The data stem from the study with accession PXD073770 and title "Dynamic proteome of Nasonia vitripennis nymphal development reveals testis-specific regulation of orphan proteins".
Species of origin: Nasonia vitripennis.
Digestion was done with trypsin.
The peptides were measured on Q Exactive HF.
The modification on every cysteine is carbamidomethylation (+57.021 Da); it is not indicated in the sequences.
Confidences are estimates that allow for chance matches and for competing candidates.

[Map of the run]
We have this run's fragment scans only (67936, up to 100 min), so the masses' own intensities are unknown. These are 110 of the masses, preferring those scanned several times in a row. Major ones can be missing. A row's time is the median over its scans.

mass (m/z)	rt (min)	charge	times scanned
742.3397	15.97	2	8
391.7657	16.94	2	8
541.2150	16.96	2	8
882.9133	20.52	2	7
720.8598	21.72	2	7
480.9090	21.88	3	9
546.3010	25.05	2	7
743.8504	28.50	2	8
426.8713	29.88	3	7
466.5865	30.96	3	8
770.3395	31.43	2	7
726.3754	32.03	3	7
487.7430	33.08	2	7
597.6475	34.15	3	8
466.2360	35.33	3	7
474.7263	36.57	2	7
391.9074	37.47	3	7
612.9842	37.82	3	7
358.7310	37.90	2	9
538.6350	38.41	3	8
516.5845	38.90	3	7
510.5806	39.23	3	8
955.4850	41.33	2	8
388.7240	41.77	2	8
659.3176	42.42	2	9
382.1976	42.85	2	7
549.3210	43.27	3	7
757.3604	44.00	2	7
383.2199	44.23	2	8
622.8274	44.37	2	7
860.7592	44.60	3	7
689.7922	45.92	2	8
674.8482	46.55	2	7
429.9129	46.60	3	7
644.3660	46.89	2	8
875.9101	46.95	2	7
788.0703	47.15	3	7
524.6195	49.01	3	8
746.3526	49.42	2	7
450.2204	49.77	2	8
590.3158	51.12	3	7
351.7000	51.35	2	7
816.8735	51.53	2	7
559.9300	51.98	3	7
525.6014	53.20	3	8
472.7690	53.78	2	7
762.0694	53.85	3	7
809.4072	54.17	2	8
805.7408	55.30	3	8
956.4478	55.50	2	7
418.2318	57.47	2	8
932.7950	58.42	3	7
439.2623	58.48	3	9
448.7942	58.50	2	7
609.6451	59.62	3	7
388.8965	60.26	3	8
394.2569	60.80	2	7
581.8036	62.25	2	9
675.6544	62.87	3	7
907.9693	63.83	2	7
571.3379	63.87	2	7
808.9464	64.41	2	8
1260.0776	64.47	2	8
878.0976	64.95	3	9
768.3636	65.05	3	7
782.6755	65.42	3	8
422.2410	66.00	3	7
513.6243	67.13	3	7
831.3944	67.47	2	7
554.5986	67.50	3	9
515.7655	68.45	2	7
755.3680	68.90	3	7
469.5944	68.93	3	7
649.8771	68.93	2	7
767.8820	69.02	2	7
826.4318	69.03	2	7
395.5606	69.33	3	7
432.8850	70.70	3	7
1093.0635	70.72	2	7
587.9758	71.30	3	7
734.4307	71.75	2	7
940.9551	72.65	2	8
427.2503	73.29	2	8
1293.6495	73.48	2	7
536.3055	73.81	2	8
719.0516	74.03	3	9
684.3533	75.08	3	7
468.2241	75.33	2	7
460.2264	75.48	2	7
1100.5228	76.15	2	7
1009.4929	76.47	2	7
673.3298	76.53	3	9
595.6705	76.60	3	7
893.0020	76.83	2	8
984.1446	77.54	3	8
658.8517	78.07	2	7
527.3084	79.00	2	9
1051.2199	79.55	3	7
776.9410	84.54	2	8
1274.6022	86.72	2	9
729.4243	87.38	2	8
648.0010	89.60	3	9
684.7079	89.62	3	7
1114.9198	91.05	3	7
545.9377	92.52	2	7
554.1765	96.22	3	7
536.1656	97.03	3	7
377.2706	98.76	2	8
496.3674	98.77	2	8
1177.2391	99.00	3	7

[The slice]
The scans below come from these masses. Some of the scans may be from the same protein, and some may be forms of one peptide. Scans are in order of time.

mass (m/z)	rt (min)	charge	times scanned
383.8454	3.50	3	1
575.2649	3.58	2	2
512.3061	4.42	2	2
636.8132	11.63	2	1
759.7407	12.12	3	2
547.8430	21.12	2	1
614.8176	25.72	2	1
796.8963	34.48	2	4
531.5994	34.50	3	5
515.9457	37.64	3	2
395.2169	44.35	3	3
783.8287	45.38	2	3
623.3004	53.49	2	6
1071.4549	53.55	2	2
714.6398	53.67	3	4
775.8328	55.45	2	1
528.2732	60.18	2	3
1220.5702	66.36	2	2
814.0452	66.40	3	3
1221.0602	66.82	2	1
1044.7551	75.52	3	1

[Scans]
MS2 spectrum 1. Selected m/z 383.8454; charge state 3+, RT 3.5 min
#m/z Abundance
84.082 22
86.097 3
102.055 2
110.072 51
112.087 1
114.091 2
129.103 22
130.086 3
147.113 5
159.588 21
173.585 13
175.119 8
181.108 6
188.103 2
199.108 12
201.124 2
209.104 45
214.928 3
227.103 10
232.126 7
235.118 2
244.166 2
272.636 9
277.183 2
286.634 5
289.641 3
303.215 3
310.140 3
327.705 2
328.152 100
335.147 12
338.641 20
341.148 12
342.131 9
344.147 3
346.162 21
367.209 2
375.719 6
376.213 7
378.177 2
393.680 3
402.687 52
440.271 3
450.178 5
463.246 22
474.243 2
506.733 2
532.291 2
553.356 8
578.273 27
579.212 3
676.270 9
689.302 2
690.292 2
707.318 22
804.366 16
Labelled peaks: {"y1": 147.113, "y2": 303.215, "y3": 463.246, "y3^2": 232.126, "y4": 578.273, "y4^2": 289.641, "y5": 707.318, "y6": 804.366, "y6^2": 402.687, "y8^2": 506.733, "b2": 209.104, "b3": 346.162, "b3^2": 173.585, "b5^2": 286.634, "b6^2": 344.147, "y1-H2O": 129.103, "y1-NH3": 130.086, "y5-H2O": 689.302, "y5-NH3": 690.292, "y6-H2O^2": 393.680, "b3-H2O": 328.152, "a2": 181.108, "internal PE-CO": 199.108, "internal PE": 227.103, "internal HP": 235.118, "internal PED": 342.131, "Imm-K-NH3": 84.082, "Imm-E": 102.055, "Imm-H": 110.072, "Imm-R-NH3": 112.087}
Proposed peptide: HAHPEDCRK [0.99]
Protein: Chitin-binding type-2 domain-containing protein (A0A7M7QKG8)

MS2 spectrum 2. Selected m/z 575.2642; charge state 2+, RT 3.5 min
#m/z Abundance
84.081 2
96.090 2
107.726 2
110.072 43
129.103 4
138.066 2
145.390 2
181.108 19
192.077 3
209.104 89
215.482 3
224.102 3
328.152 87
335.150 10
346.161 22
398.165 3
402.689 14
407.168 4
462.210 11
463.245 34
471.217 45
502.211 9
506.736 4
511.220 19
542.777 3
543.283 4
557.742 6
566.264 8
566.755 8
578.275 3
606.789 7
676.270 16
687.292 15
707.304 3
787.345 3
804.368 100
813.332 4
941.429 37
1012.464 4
The same neutral mass as scan 1, in a different charge state and at about the same time. The peaks in common include scan 1's b2, b3, y3, y4, y6, y6^2 and y8^2.
Labelled peaks: {"y3": 463.245, "y4": 578.275, "y6": 804.368, "y6^2": 402.689, "y7": 941.429, "y7^2": 471.217, "y8": 1012.464, "y8^2": 506.736, "b2": 209.104, "b3": 346.161, "b6": 687.292, "b8^2": 502.211, "y1-H2O": 129.103, "y6-NH3": 787.345, "y7-H2O^2": 462.210, "b3-H2O": 328.152, "a2": 181.108, "prec-H2O^2": 566.264, "prec-NH3^2": 566.755, "Imm-K-NH3": 84.081, "Imm-H": 110.072}
Proposed peptide: HAHPEDCRK [0.99]
Protein: Chitin-binding type-2 domain-containing protein (A0A7M7QKG8)

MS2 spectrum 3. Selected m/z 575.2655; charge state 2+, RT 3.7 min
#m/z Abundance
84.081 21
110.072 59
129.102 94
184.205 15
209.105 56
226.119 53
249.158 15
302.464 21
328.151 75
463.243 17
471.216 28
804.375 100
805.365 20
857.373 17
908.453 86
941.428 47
Same neutral mass as scan 1, in a different charge state and at about the same time. Recurring here: scan 1's b2, y3 and y6.
Labelled peaks: {"y3": 463.243, "y6": 804.375, "y7": 941.428, "y7^2": 471.216, "b2": 209.105, "y1-H2O": 129.102, "b3-H2O": 328.151, "Imm-K-NH3": 84.081, "Imm-H": 110.072}
Proposed peptide: HAHPEDCRK [0.90]
Protein: Chitin-binding type-2 domain-containing protein (A0A7M7QKG8)

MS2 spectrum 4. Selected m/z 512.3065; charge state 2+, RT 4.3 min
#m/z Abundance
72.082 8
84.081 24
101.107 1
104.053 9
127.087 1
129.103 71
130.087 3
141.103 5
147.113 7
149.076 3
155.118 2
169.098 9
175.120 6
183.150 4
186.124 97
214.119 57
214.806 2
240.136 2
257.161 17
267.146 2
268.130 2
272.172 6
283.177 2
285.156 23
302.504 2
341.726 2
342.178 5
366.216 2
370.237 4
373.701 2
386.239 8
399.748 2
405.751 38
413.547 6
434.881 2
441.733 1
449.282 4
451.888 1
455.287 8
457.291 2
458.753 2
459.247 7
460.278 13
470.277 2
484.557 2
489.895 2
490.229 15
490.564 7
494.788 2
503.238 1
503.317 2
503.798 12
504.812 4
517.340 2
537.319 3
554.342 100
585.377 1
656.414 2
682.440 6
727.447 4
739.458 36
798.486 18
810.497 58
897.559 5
Labelled peaks: {"y1": 175.120, "y2": 272.172, "y4": 457.291, "y5": 554.342, "y6": 682.440, "y6^2": 341.726, "y7": 739.458, "y7^2": 370.237, "y8": 810.497, "y8^2": 405.751, "y9^2": 455.287, "b2": 214.119, "b3": 285.156, "b4": 342.178, "b5": 470.277, "y5-NH3": 537.319, "b3-H2O": 267.146, "b3-NH3": 268.130, "a2": 186.124, "a3": 257.161, "prec-NH3^2": 503.798, "internal GKP": 283.177, "Imm-V": 72.082, "Imm-K-NH3": 84.081, "Imm-K": 101.107}
Proposed peptide: NVAGKPGKPR [0.99]
Protein: Chitin-binding type-2 domain-containing protein (A0A7M7QKG8)

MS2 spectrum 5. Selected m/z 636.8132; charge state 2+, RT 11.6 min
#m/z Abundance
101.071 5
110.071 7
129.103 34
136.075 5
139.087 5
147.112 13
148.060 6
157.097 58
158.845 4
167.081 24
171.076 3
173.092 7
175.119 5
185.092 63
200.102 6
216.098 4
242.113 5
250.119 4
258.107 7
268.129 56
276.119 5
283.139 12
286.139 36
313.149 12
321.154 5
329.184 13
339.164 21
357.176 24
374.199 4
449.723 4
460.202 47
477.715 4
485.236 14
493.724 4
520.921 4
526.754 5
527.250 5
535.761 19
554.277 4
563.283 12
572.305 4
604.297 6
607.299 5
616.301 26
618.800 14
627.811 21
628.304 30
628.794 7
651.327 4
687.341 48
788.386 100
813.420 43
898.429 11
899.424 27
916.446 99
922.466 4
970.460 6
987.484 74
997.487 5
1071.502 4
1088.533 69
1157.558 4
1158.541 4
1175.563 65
Labelled peaks: {"y1": 148.060, "y2": 276.119, "y4": 460.202, "y5": 616.301, "y6": 687.341, "y7": 788.386, "y8": 916.446, "y9": 987.484, "y10": 1088.533, "y11": 1175.563, "b2": 185.092, "b3": 286.139, "b4": 357.176, "b5": 485.236, "b8": 813.420, "b11^2": 563.283, "y2-H2O": 258.107, "y8-H2O": 898.429, "y8-NH3": 899.424, "y8-H2O^2": 449.723, "y9-NH3": 970.460, "y10-NH3": 1071.502, "y10-H2O^2": 535.761, "y11-H2O": 1157.558, "y11-NH3": 1158.541, "b2-H2O": 167.081, "b3-H2O": 268.129, "b4-H2O": 339.164, "b11-H2O^2": 554.277, "a2": 157.097, "a4": 329.184, "prec-H2O^2": 627.811, "prec-NH3^2": 628.304, "internal TA": 173.092, "internal AQ": 200.102, "internal SQ": 216.098, "internal PSQ": 313.149, "Imm-Q": 101.071}
Proposed peptide: PSTAQTARPSQE [0.99]
Protein: Chitin-binding type-2 domain-containing protein (A0A7M7QKG8)

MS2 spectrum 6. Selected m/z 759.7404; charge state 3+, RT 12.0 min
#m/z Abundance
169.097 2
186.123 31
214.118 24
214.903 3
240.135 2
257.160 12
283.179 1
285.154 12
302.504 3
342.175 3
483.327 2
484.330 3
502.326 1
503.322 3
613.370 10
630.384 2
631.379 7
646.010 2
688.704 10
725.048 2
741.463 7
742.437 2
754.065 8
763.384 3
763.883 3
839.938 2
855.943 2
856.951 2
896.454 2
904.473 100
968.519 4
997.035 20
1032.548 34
Compared with scan 4, the neutral mass is about 1253.60 Da heavier. The peaks in common include scan 4's b2, b3 and b4. Moved by the same mass, divided by the ion's charge: scan 4's y6^2 to 968.519 (y18^2 here), y7^2 to 997.035 (y19^2 here), y8^2 to 1032.548 (y20^2 here).
Labelled peaks: {"y14^2": 763.384, "y16^2": 855.943, "y17^2": 904.473, "y18^2": 968.519, "y19^2": 997.035, "y20^2": 1032.548, "y20^3": 688.704, "b2": 214.118, "b3": 285.154, "b4": 342.175, "a2": 186.123, "a3": 257.160, "prec-NH3^3": 754.065, "y14^2 M+1": 763.883}
Proposed peptide: NVAGKPGKPRPSTAQTARPSQE [0.90]
Protein: Chitin-binding type-2 domain-containing protein (A0A7M7QKG8)

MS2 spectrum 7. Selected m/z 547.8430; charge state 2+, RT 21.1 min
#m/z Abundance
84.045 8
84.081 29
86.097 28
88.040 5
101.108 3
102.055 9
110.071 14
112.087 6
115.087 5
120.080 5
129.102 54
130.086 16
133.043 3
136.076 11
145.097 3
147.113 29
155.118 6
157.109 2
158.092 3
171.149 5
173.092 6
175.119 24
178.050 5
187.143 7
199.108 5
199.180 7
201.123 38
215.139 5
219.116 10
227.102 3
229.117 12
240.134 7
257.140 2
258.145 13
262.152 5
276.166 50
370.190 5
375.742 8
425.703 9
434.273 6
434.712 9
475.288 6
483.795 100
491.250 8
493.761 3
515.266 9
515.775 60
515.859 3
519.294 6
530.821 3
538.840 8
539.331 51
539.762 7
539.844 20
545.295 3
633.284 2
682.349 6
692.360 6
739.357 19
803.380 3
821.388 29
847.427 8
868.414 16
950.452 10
Labelled peaks: no ion series assigned
Proposed peptide: no peptide assigned

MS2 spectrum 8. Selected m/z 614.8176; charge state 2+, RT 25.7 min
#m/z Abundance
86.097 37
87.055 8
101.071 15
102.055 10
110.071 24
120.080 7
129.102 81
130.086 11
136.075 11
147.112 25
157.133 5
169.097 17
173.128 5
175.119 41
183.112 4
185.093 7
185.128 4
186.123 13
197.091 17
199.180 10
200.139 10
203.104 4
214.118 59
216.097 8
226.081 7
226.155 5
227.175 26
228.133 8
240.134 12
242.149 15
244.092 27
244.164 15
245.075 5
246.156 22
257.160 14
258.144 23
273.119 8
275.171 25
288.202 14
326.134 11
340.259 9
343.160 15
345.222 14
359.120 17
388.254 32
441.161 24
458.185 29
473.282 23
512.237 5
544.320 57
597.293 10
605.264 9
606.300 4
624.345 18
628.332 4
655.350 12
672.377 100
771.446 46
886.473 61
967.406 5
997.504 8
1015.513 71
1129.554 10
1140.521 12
Labelled peaks: {"y1": 175.119, "y2": 246.156, "y3": 345.222, "y4": 473.282, "y5": 544.320, "y6": 672.377, "y7": 771.446, "y8": 886.473, "y9": 1015.513, "y10": 1129.554, "b2": 214.118, "b3": 343.160, "b4": 458.185, "y6-NH3": 655.350, "y9-H2O": 997.504, "b2-NH3": 197.091, "b3-NH3": 326.134, "b4-NH3": 441.161, "a2": 186.123, "prec-NH3^2": 606.300, "internal VQ-CO": 200.139, "internal NE-CO": 216.097, "internal NE-H2O": 226.081, "internal VQ": 228.133, "internal NE": 244.092, "internal ED": 245.075, "internal NED": 359.120, "Imm-N": 87.055, "Imm-Q": 101.071, "Imm-E": 102.055}
Proposed peptide: VNEDVQAQVAR [0.99]
Protein: Uncharacterized protein (100119207, A0A7M7G5I5)

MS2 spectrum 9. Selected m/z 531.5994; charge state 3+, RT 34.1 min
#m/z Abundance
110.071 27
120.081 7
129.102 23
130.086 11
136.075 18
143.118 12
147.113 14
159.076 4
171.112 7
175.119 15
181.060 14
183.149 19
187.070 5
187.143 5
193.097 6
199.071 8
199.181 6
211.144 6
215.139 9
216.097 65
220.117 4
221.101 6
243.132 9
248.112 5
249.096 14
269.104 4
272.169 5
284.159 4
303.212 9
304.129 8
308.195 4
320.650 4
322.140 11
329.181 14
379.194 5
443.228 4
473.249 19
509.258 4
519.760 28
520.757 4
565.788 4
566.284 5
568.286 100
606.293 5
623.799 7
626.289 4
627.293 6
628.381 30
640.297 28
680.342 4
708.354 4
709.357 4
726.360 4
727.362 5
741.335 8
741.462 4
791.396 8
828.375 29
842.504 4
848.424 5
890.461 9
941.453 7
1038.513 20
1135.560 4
Labelled peaks: {"y1": 175.119, "y5": 640.297, "y5^2": 320.650, "y6": 741.335, "y7": 828.375, "y8": 941.453, "y9": 1038.513, "y9^2": 519.760, "y10": 1135.560, "y10^2": 568.286, "b2": 216.097, "b3": 329.181, "y11-H2O^2": 623.799, "y12-H2O^2": 680.342, "b2-NH3": 199.071, "internal PI-CO": 183.149, "internal PI": 211.144, "internal LE-CO": 215.139, "internal LE": 243.132, "internal PPI": 308.195, "Imm-H": 110.071}
Proposed peptide: SQLEPPISTPHCAR [0.99]
Protein: Chitin-binding type-2 domain-containing protein (A0A7M7QKG8)

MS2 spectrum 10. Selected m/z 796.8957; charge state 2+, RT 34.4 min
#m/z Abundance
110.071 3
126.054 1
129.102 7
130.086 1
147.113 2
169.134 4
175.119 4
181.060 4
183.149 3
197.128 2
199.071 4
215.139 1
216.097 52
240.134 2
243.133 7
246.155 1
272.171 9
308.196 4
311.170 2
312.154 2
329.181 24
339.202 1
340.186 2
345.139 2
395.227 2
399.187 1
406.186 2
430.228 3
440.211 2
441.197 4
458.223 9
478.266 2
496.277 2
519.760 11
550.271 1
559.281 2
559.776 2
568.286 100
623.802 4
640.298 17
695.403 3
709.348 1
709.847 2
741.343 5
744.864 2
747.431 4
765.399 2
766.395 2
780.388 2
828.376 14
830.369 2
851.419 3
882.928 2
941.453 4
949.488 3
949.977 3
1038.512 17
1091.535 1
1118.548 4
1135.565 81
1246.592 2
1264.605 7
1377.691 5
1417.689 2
The same neutral mass as scan 9, at another charge and at about the same time. Recurring here: that scan's y5, y6, y7, y8, y9, y9^2, y10 and y10^2.
Labelled peaks: {"y1": 175.119, "y2": 246.155, "y3": 406.186, "y5": 640.298, "y6": 741.343, "y7": 828.376, "y8": 941.453, "y9": 1038.512, "y9^2": 519.760, "y10": 1135.565, "y10^2": 568.286, "y11": 1264.605, "y12": 1377.691, "b2": 216.097, "b3": 329.181, "b4": 458.223, "y10-NH3": 1118.548, "y10-H2O^2": 559.281, "y10-NH3^2": 559.776, "y11-H2O": 1246.592, "y11-H2O^2": 623.802, "y13-NH3^2": 744.864, "b2-NH3": 199.071, "b3-H2O": 311.170, "b3-NH3": 312.154, "b4-H2O": 440.211, "b4-NH3": 441.197, "a4": 430.228, "internal LE-CO": 215.139, "internal LE": 243.133, "internal PPI": 308.196, "internal LEP": 340.186, "internal PPIS": 395.227, "internal PPIST": 496.277, "Imm-H": 110.071}
Proposed peptide: SQLEPPISTPHCAR [0.99]
Protein: Chitin-binding type-2 domain-containing protein (A0A7M7QKG8)

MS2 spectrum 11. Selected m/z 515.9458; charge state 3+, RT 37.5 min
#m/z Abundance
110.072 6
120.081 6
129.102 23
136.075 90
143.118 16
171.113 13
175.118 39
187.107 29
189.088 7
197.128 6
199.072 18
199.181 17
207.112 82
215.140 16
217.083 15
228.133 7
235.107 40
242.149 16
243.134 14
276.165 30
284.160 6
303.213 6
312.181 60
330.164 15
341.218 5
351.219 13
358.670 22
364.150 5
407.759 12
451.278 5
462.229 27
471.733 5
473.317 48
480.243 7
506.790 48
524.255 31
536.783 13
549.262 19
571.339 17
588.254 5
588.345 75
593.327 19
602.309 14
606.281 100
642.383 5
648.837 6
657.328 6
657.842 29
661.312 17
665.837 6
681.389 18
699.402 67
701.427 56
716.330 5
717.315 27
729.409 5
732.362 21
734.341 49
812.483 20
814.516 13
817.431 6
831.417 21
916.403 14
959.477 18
Labelled peaks: {"y1": 175.118, "y2": 276.165, "y4": 462.229, "y5": 549.262, "y6": 606.281, "y7": 734.341, "b5": 571.339, "b6": 642.383, "b7": 699.402, "b8": 812.483, "y7-H2O": 716.330, "y7-NH3": 717.315, "y7-H2O^2": 358.670, "b7-H2O": 681.389, "internal LAG": 242.149, "internal SEL": 330.164}
Proposed peptide: KSELLAGIQGSGETR [0.99]
Protein: Chitin-binding type-2 domain-containing protein (A0A7M7QKG8)
Looks chimeric with: AYELIQVAHPDHR/3 at m/z 516.93, with b2 235.107, b3 364.150, y4 524.255, y5 661.312, y7 831.417, y8 959.477

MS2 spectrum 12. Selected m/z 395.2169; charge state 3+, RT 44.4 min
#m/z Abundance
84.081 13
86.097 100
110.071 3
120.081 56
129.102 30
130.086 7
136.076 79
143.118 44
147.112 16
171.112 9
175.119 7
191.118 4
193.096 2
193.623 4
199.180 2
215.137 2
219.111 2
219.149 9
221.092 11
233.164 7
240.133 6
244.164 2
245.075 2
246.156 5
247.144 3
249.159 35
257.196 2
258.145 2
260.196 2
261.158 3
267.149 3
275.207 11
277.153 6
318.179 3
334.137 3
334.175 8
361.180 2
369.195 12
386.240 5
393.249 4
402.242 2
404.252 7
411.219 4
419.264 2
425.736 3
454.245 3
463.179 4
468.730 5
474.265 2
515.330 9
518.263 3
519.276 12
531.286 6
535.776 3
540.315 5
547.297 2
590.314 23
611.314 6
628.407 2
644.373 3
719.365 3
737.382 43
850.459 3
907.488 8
Labelled peaks: {"y1": 147.112, "y2": 275.207, "y3": 404.252, "y4": 519.276, "y5": 590.314, "y6": 737.382, "y6^2": 369.195, "y7": 850.459, "y7^2": 425.736, "y8": 907.488, "y8^2": 454.245, "y9^2": 535.776, "b2": 277.153, "b3": 334.175, "y1-H2O": 129.102, "y1-NH3": 130.086, "y2-H2O": 257.196, "y3-H2O": 386.240, "y3-H2O^2": 193.623, "y6-H2O": 719.365, "a2": 249.159, "internal GI-CO": 143.118, "internal GI": 171.112, "internal FA-CO": 191.118, "internal YG-CO": 193.096, "internal FA": 219.111, "internal YG": 221.092, "internal IF-CO": 233.164, "internal EK-H2O": 240.133, "internal DE": 245.075, "internal EK": 258.145, "internal IF": 261.158, "internal GIF": 318.179, "internal FAD": 334.137, "internal FADE": 463.179, "Imm-K-NH3": 84.081, "Imm-L/I": 86.097, "Imm-F": 120.081, "Imm-Y": 136.076}
Proposed peptide: LYGIFADEKK [0.99]
Protein: Chitin-binding type-2 domain-containing protein (A0A7M7QKG8)

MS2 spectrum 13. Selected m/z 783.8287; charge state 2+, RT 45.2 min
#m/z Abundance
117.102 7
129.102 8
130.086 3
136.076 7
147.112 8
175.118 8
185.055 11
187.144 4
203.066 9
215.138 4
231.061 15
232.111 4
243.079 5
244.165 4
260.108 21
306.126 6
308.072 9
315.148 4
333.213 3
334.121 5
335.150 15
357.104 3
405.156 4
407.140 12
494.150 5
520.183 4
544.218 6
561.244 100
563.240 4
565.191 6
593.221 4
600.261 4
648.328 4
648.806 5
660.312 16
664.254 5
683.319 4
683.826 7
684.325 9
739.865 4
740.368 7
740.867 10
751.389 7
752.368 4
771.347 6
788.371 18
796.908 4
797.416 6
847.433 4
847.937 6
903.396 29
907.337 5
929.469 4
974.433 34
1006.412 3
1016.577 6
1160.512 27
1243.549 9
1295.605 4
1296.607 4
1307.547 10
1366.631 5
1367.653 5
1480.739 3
Labelled peaks: {"y1": 175.118, "y2": 335.150, "y4": 561.244, "y5": 660.312, "y6": 788.371, "y7": 903.396, "y8": 974.433, "y9": 1160.512, "y10": 1307.547, "b2": 260.108, "b3": 407.140, "b4": 593.221, "b5": 664.254, "b7": 907.337, "b8": 1006.412, "y4-NH3": 544.218, "y6-NH3": 771.347, "y10-CH4SO": 1243.549, "b5-CH4SO": 600.261, "a2": 232.111, "internal M[Oxidation]W-CO": 306.126, "internal CM[Oxidation]": 308.072, "internal M[Oxidation]W": 334.121, "internal M[Oxidation]WA": 405.156, "internal CM[Oxidation]W": 494.150, "internal M[Oxidation]WAD": 520.183, "internal CM[Oxidation]WA": 565.191}
Proposed peptide: VCM[Oxidation]WADQVPECR [0.99]
Protein: Chitin-binding type-2 domain-containing protein (A0A7M7QKG8)

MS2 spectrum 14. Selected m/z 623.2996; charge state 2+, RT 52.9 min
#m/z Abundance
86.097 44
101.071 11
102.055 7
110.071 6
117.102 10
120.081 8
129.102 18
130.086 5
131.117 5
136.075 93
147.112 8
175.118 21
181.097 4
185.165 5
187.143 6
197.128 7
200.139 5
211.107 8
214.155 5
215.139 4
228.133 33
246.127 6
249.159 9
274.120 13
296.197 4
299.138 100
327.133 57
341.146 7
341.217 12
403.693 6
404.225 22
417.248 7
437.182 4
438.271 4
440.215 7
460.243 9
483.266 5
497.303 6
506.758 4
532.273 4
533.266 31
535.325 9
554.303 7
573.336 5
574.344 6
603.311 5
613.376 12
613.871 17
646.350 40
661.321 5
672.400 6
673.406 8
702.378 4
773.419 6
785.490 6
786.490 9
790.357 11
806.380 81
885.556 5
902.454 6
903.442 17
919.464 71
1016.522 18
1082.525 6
Labelled peaks: {"y1": 175.118, "y4": 404.225, "y5": 533.266, "y6": 646.350, "y7": 806.380, "y7^2": 403.693, "y8": 919.464, "y9": 1082.525, "b2": 327.133, "b3": 440.215, "a2": 299.138, "internal IC-CO": 246.127, "internal IC": 274.120, "internal YIC": 437.182, "Imm-L/I": 86.097, "Imm-E": 102.055, "Imm-Y": 136.075}
Proposed peptide: YYICIEGTAR [0.99]
Protein: Chitin-binding type-2 domain-containing protein (A0A7M7QKG8)
Looks chimeric with: LTQEAVADLER/2 at m/z 622.83, with b2 215.139, y3 417.248, y4 532.273, y5 603.311, y6 702.378, y8 902.454

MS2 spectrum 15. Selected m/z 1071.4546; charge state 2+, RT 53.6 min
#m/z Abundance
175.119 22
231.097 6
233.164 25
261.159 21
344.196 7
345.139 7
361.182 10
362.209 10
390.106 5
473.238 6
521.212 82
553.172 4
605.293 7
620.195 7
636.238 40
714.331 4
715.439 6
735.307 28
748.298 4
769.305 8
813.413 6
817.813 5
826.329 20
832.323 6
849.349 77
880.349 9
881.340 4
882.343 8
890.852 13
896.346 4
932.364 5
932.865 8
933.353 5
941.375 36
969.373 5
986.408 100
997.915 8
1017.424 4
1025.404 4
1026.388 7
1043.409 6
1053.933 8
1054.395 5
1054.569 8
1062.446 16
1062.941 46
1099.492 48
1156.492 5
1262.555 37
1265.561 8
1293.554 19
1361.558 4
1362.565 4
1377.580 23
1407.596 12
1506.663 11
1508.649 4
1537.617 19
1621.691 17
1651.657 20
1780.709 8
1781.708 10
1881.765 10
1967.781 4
Labelled peaks: {"y1": 175.119, "y3": 361.182, "y4": 521.212, "y5": 636.238, "y6": 735.307, "y7": 849.349, "y8": 986.408, "y9": 1099.492, "y10": 1262.555, "y11": 1377.580, "y12": 1537.617, "y12^2": 769.305, "y13": 1651.657, "y13^2": 826.329, "y14": 1780.709, "y14^2": 890.852, "y15^2": 941.375, "y16^2": 997.915, "b2": 261.159, "b3": 362.209, "b5": 605.293, "b7": 880.349, "b8": 1043.409, "b9": 1156.492, "b10": 1293.554, "b11": 1407.596, "b12": 1506.663, "b13": 1621.691, "b14": 1781.708, "b16": 1967.781, "y7-NH3": 832.323, "y8-NH3": 969.373, "y13-NH3^2": 817.813, "y14-NH3^2": 882.343, "y15-H2O^2": 932.364, "y15-NH3^2": 932.865, "b3-H2O": 344.196, "b4-H2O": 473.238, "b6-NH3": 748.298, "b8-H2O": 1025.404, "b8-NH3": 1026.388, "a2": 233.164, "a10": 1265.561, "prec-H2O^2": 1062.446, "prec-NH3^2": 1062.941, "internal TE": 231.097, "internal TEN": 345.139, "internal NCD": 390.106, "internal NCDY": 553.172}
Proposed peptide: FLTENCDYLHNVDCGER [0.99]
Protein: Chitin-binding type-2 domain-containing protein (A0A7M7QKG8)

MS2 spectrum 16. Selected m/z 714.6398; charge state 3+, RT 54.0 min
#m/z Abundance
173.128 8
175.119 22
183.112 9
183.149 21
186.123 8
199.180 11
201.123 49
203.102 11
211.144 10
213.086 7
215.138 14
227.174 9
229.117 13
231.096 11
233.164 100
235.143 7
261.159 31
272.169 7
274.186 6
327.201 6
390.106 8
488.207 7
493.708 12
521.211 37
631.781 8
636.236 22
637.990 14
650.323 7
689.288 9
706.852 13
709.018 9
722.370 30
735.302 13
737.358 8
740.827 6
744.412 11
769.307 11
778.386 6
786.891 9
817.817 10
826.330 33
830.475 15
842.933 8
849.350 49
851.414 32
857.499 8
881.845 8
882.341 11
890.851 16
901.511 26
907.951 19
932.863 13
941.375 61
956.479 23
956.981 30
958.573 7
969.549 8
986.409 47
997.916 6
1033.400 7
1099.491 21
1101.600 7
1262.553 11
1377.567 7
The same neutral mass as scan 15, at another charge and at about the same time. Recurring here: that scan's y8, y9, y10, y12^2, y13^2, y14^2, y15^2 and y16^2.
Labelled peaks: {"y1": 175.119, "y4": 521.211, "y5": 636.236, "y6": 735.302, "y7": 849.350, "y8": 986.409, "y8^2": 493.708, "y9": 1099.491, "y10": 1262.553, "y10^2": 631.781, "y11^2": 689.288, "y12^2": 769.307, "y13^2": 826.330, "y14^2": 890.851, "y15^2": 941.375, "y16^2": 997.916, "b2": 261.159, "y13-NH3^2": 817.817, "y14-H2O^2": 881.845, "y14-NH3^2": 882.341, "y15-NH3^2": 932.863, "a2": 233.164, "internal TE-CO": 203.102, "internal TE-H2O": 213.086, "internal LT": 215.138, "internal TE": 231.096, "internal NCD": 390.106}
Proposed peptide: FLTENCDYLHNVDCGER [0.99]
Protein: Chitin-binding type-2 domain-containing protein (A0A7M7QKG8)

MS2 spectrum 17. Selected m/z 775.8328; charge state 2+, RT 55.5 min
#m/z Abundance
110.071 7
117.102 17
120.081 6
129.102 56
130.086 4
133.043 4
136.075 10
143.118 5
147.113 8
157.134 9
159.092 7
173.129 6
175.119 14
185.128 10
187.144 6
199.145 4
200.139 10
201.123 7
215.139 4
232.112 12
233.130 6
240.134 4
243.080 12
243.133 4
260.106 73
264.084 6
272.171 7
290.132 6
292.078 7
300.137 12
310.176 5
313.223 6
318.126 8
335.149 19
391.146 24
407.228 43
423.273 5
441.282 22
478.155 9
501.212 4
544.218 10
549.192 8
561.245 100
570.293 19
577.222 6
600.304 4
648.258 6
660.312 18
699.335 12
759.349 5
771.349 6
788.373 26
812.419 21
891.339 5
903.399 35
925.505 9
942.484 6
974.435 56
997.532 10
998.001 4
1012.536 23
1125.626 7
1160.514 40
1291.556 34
Relative to scan 13, this peptide measures about 15.99 Da lighter. Recurring here: that scan's y1, y2, y4, y5, y6, y7, y8 and y9. Moved by the same mass: scan 13's b3 to 391.146, b4 to 577.222, b5 to 648.258, y10 to 1291.556.
Labelled peaks: {"y1": 175.119, "y2": 335.149, "y4": 561.245, "y5": 660.312, "y6": 788.373, "y7": 903.399, "y8": 974.435, "y9": 1160.514, "y10": 1291.556, "b2": 260.106, "b3": 391.146, "b4": 577.222, "b5": 648.258, "y2-NH3": 318.126, "y4-NH3": 544.218, "y6-NH3": 771.349, "a2": 232.112, "internal CM-CO": 264.084, "internal CM": 292.078, "internal CMW": 478.155, "internal WADQ": 501.212, "internal CMWA": 549.192, "Imm-C(cam)": 133.043, "Imm-W": 159.092}
Proposed peptide: VCMWADQVPECR [0.99]
Protein: Chitin-binding type-2 domain-containing protein (A0A7M7QKG8)
Looks chimeric with: IAKQPDKTDTTLSIIEYPYK/3 at m/z 775.42, with y1 147.113, b2 185.128, y2 310.176, b3 313.223, y3 407.228, b4 441.282, y4 570.293, y5 699.335, y6 812.419, y7 925.505, b9 997.532, y8 1012.536

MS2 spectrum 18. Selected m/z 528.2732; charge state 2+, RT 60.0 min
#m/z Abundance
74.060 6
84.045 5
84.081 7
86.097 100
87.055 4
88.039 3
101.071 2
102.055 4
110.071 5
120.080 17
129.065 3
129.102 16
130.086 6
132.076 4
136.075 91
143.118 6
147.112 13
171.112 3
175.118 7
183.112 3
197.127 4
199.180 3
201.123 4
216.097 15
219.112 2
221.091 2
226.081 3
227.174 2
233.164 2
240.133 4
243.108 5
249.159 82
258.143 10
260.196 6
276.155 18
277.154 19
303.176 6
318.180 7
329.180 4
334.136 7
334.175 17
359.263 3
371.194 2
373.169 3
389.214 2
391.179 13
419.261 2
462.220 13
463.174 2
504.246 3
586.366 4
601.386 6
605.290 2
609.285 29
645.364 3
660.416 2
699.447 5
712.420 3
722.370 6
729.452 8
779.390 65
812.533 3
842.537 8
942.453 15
Compared with scan 12, this peptide measures about 128.10 Da lighter. Recurring here: that scan's b2, b3 and y1. Moved by the same mass: scan 12's y3 to 276.155 (y2 here), y4 to 391.179 (y3 here), y5 to 462.220 (y4 here), y6 to 609.285 (y5 here), y7 to 722.370 (y6 here).
Labelled peaks: {"y1": 147.112, "y2": 276.155, "y3": 391.179, "y4": 462.220, "y5": 609.285, "y6": 722.370, "y7": 779.390, "y8": 942.453, "b2": 277.154, "b3": 334.175, "y1-H2O": 129.102, "y1-NH3": 130.086, "y2-H2O": 258.143, "y3-H2O": 373.169, "a2": 249.159, "internal GI-CO": 143.118, "internal GI": 171.112, "internal FA": 219.112, "internal YG": 221.091, "internal GIF": 318.180, "internal FAD": 334.136, "internal GIFA": 389.214, "Imm-E-H2O": 84.045, "Imm-K-NH3": 84.081, "Imm-L/I": 86.097, "Imm-D": 88.039, "Imm-E": 102.055, "Imm-F": 120.080, "Imm-Y": 136.075}
Proposed peptide: LYGIFADEK [0.99]
Protein: Chitin-binding type-2 domain-containing protein (A0A7M7QKG8)

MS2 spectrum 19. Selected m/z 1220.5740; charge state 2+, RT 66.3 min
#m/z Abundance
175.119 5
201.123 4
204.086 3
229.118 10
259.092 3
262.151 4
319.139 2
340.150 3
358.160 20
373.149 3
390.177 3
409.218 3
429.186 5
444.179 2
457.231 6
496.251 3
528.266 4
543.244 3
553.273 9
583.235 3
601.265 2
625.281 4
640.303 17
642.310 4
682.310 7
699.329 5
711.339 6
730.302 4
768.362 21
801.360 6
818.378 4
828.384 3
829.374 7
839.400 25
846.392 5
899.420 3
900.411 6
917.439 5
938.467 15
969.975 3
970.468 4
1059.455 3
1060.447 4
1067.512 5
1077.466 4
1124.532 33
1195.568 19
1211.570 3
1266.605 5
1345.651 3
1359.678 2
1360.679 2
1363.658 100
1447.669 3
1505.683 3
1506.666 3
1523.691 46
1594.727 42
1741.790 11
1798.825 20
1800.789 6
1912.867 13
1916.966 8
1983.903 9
Labelled peaks: {"y1": 175.119, "y2": 262.151, "y3": 409.218, "y4": 496.251, "y5": 553.273, "y6": 640.303, "y7": 711.339, "y8": 768.362, "y9": 839.400, "y10": 938.467, "y11": 1067.512, "y12": 1124.532, "y13": 1195.568, "y14": 1266.605, "y15": 1363.658, "y16": 1523.691, "y17": 1594.727, "y18": 1741.790, "y19": 1798.825, "y20": 1912.867, "y21": 1983.903, "b2": 229.118, "b3": 358.160, "b4": 457.231, "b5": 528.266, "b6": 642.310, "b7": 699.329, "b8": 846.392, "b9": 917.439, "b10": 1077.466, "y15-H2O": 1345.651, "y16-H2O": 1505.683, "y16-NH3": 1506.666, "b3-H2O": 340.150, "b6-NH3": 625.281, "b7-NH3": 682.310, "b8-H2O": 828.384, "b8-NH3": 829.374, "b9-H2O": 899.420, "b9-NH3": 900.411, "b10-H2O": 1059.455, "b10-NH3": 1060.447, "a2": 201.123, "internal EE": 259.092, "internal NGF": 319.139, "internal ANGF": 390.177}
Proposed peptide: VEEVANGFACPAAGEVAGASGSFSR [0.90]
Protein: Chitin-binding type-2 domain-containing protein (A0A7M7QKG8)

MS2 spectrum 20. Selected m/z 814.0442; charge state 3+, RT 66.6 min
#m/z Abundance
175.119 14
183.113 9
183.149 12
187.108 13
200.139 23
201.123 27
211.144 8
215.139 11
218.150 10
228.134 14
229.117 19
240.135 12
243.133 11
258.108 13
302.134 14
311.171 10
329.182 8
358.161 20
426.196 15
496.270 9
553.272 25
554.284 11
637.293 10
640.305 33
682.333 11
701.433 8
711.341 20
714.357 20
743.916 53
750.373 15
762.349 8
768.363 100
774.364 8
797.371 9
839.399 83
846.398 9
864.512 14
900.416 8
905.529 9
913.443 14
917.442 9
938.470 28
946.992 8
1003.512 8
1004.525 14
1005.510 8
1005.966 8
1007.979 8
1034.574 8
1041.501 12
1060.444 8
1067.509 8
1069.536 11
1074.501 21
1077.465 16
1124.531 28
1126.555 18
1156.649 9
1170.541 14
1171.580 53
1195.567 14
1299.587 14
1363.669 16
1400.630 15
The same neutral mass as scan 19, at another charge and at about the same time. Shared peaks include scan 19's y7, y8, y9, y10, y11, y12, y13 and y15.
Labelled peaks: {"y1": 175.119, "y5": 553.272, "y6": 640.305, "y7": 711.341, "y8": 768.363, "y9": 839.399, "y10": 938.470, "y11": 1067.509, "y12": 1124.531, "y13": 1195.567, "y15": 1363.669, "y15^2": 682.333, "y16^2": 762.349, "b2": 229.117, "b3": 358.161, "b8": 846.398, "b9": 917.442, "b10": 1077.465, "b9-NH3": 900.416, "b10-NH3": 1060.444, "a2": 201.123, "internal VAG": 228.134, "internal PAA": 240.135, "internal AGE": 258.108, "internal PAAGE": 426.196}
Proposed peptide: VEEVANGFACPAAGEVAGASGSFSR [0.99]
Protein: Chitin-binding type-2 domain-containing protein (A0A7M7QKG8)

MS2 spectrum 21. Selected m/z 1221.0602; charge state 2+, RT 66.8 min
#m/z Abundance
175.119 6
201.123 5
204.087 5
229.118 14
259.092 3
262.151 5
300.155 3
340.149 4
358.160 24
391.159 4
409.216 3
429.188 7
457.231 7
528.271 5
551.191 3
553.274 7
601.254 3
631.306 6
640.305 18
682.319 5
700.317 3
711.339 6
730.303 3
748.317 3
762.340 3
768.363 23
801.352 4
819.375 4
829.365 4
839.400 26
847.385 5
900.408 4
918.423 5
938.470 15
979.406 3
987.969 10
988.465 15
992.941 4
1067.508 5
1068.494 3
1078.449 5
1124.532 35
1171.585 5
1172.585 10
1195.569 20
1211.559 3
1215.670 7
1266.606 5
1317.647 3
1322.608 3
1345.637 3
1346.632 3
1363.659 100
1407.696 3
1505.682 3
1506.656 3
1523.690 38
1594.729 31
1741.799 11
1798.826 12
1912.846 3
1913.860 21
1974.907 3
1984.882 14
Compared with scan 19, the neutral mass is about 0.97 Da heavier. The peaks in common include that scan's y12, y13, y14, y15, y16, y17, y18 and y19. Moved by the same mass: that scan's b7 to 700.317, b9 to 918.423, b10 to 1078.449, y20 to 1913.860, y21 to 1984.882.
Labelled peaks: {"y1": 175.119, "y2": 262.151, "y3": 409.216, "y5": 553.274, "y6": 640.305, "y7": 711.339, "y8": 768.363, "y9": 839.400, "y10": 938.470, "y11": 1067.508, "y12": 1124.532, "y13": 1195.569, "y14": 1266.606, "y15": 1363.659, "y16": 1523.690, "y16^2": 762.340, "y17": 1594.729, "y18": 1741.799, "y19": 1798.826, "y20": 1913.860, "y21": 1984.882, "y21^2": 992.941, "b2": 229.118, "b3": 358.160, "b4": 457.231, "b5": 528.271, "b7": 700.317, "b8": 847.385, "b9": 918.423, "b10": 1078.449, "y15-H2O": 1345.637, "y15-NH3": 1346.632, "y16-H2O": 1505.682, "y16-NH3": 1506.656, "b3-H2O": 340.149, "b8-H2O": 829.365, "b9-H2O": 900.408, "a2": 201.123, "internal EE": 259.092, "internal EVA": 300.155, "internal AN[Deamidated]GF": 391.159}
Proposed peptide: VEEVAN[Deamidated]GFACPAAGEVAGASGSFSR [0.99]
Protein: Chitin-binding type-2 domain-containing protein (A0A7M7QKG8)

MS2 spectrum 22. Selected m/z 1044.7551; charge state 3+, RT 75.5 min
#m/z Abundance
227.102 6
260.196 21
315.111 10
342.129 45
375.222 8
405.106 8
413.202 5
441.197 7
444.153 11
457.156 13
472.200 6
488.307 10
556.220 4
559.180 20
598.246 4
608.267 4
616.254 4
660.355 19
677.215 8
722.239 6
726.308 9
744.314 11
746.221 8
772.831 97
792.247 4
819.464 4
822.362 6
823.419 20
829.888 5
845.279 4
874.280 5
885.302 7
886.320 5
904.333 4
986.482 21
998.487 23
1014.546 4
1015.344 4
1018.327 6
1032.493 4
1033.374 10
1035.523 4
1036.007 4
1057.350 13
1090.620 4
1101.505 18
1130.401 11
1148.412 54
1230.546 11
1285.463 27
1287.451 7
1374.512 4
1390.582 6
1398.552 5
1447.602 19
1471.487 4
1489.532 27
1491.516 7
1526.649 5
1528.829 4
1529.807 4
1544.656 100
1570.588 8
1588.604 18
Labelled peaks: {"y2": 260.196, "y3": 375.222, "y4": 488.307, "y6": 660.355, "y7": 823.419, "y8": 986.482, "y9": 1101.505, "y10": 1230.546, "y11": 1390.582, "y12": 1447.602, "y13": 1544.656, "y13^2": 772.831, "y14^2": 822.362, "b5": 472.200, "b7": 616.254, "b9": 744.314, "b12": 1148.412, "b14": 1374.512, "b15": 1489.532, "b16": 1588.604, "y13-H2O": 1526.649, "b7-H2O": 598.246, "b9-H2O": 726.308, "b12-H2O": 1130.401, "b16-H2O": 1570.588, "internal PE": 227.102, "internal PGC": 315.111, "internal EDP": 342.129, "internal CED": 405.106, "internal PEDV": 441.197, "internal PGCE": 444.153, "internal DPED": 457.156, "internal PGCED": 559.180, "internal PGCEDY": 722.239}
Proposed peptide: IGDADGSGACEDPEDVPGCEDYYGDLDLK [0.99]
Protein: Chitin-binding type-2 domain-containing protein (A0A7M7QKG8)

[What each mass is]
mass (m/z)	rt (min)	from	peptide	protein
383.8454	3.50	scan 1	HAHPEDCRK	Chitin-binding type-2 domain-containing protein (A0A7M7QKG8)
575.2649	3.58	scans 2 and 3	HAHPEDCRK	Chitin-binding type-2 domain-containing protein (A0A7M7QKG8)
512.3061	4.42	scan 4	NVAGKPGKPR	Chitin-binding type-2 domain-containing protein (A0A7M7QKG8)
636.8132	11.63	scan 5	PSTAQTARPSQE	Chitin-binding type-2 domain-containing protein (A0A7M7QKG8)
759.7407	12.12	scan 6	NVAGKPGKPRPSTAQTARPSQE	Chitin-binding type-2 domain-containing protein (A0A7M7QKG8)
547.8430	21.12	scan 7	not assigned	-
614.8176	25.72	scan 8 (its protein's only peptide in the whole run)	VNEDVQAQVAR	Uncharacterized protein (A0A7M7G5I5) (rests on one peptide)
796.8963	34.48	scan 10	SQLEPPISTPHCAR	Chitin-binding type-2 domain-containing protein (A0A7M7QKG8)
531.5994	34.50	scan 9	SQLEPPISTPHCAR	Chitin-binding type-2 domain-containing protein (A0A7M7QKG8)
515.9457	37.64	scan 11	KSELLAGIQGSGETR	Chitin-binding type-2 domain-containing protein (A0A7M7QKG8)
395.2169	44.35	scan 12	LYGIFADEKK	Chitin-binding type-2 domain-containing protein (A0A7M7QKG8)
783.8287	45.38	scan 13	VCM[Oxidation]WADQVPECR	Chitin-binding type-2 domain-containing protein (A0A7M7QKG8)
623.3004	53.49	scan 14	YYICIEGTAR	Chitin-binding type-2 domain-containing protein (A0A7M7QKG8)
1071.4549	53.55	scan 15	FLTENCDYLHNVDCGER	Chitin-binding type-2 domain-containing protein (A0A7M7QKG8)
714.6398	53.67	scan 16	FLTENCDYLHNVDCGER	Chitin-binding type-2 domain-containing protein (A0A7M7QKG8)
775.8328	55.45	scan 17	VCMWADQVPECR	Chitin-binding type-2 domain-containing protein (A0A7M7QKG8)
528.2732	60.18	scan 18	LYGIFADEK	Chitin-binding type-2 domain-containing protein (A0A7M7QKG8)
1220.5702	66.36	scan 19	VEEVANGFACPAAGEVAGASGSFSR	Chitin-binding type-2 domain-containing protein (A0A7M7QKG8)
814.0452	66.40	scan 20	VEEVANGFACPAAGEVAGASGSFSR	Chitin-binding type-2 domain-containing protein (A0A7M7QKG8)
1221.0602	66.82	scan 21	VEEVAN[Deamidated]GFACPAAGEVAGASGSFSR	Chitin-binding type-2 domain-containing protein (A0A7M7QKG8)
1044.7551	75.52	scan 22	IGDADGSGACEDPEDVPGCEDYYGDLDLK	Chitin-binding type-2 domain-containing protein (A0A7M7QKG8)

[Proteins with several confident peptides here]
- Scans 1, 2, 3, 4, 5, 6, 9, 10, 11, 12, 13, 14, 15, 16, 17, 18, 19, 20, 21 and 22: 13 peptides of Chitin-binding type-2 domain-containing protein (A0A7M7QKG8). These scans cover residues 74-114, 143-198, 210-238 and 242-278 of its 278 residues.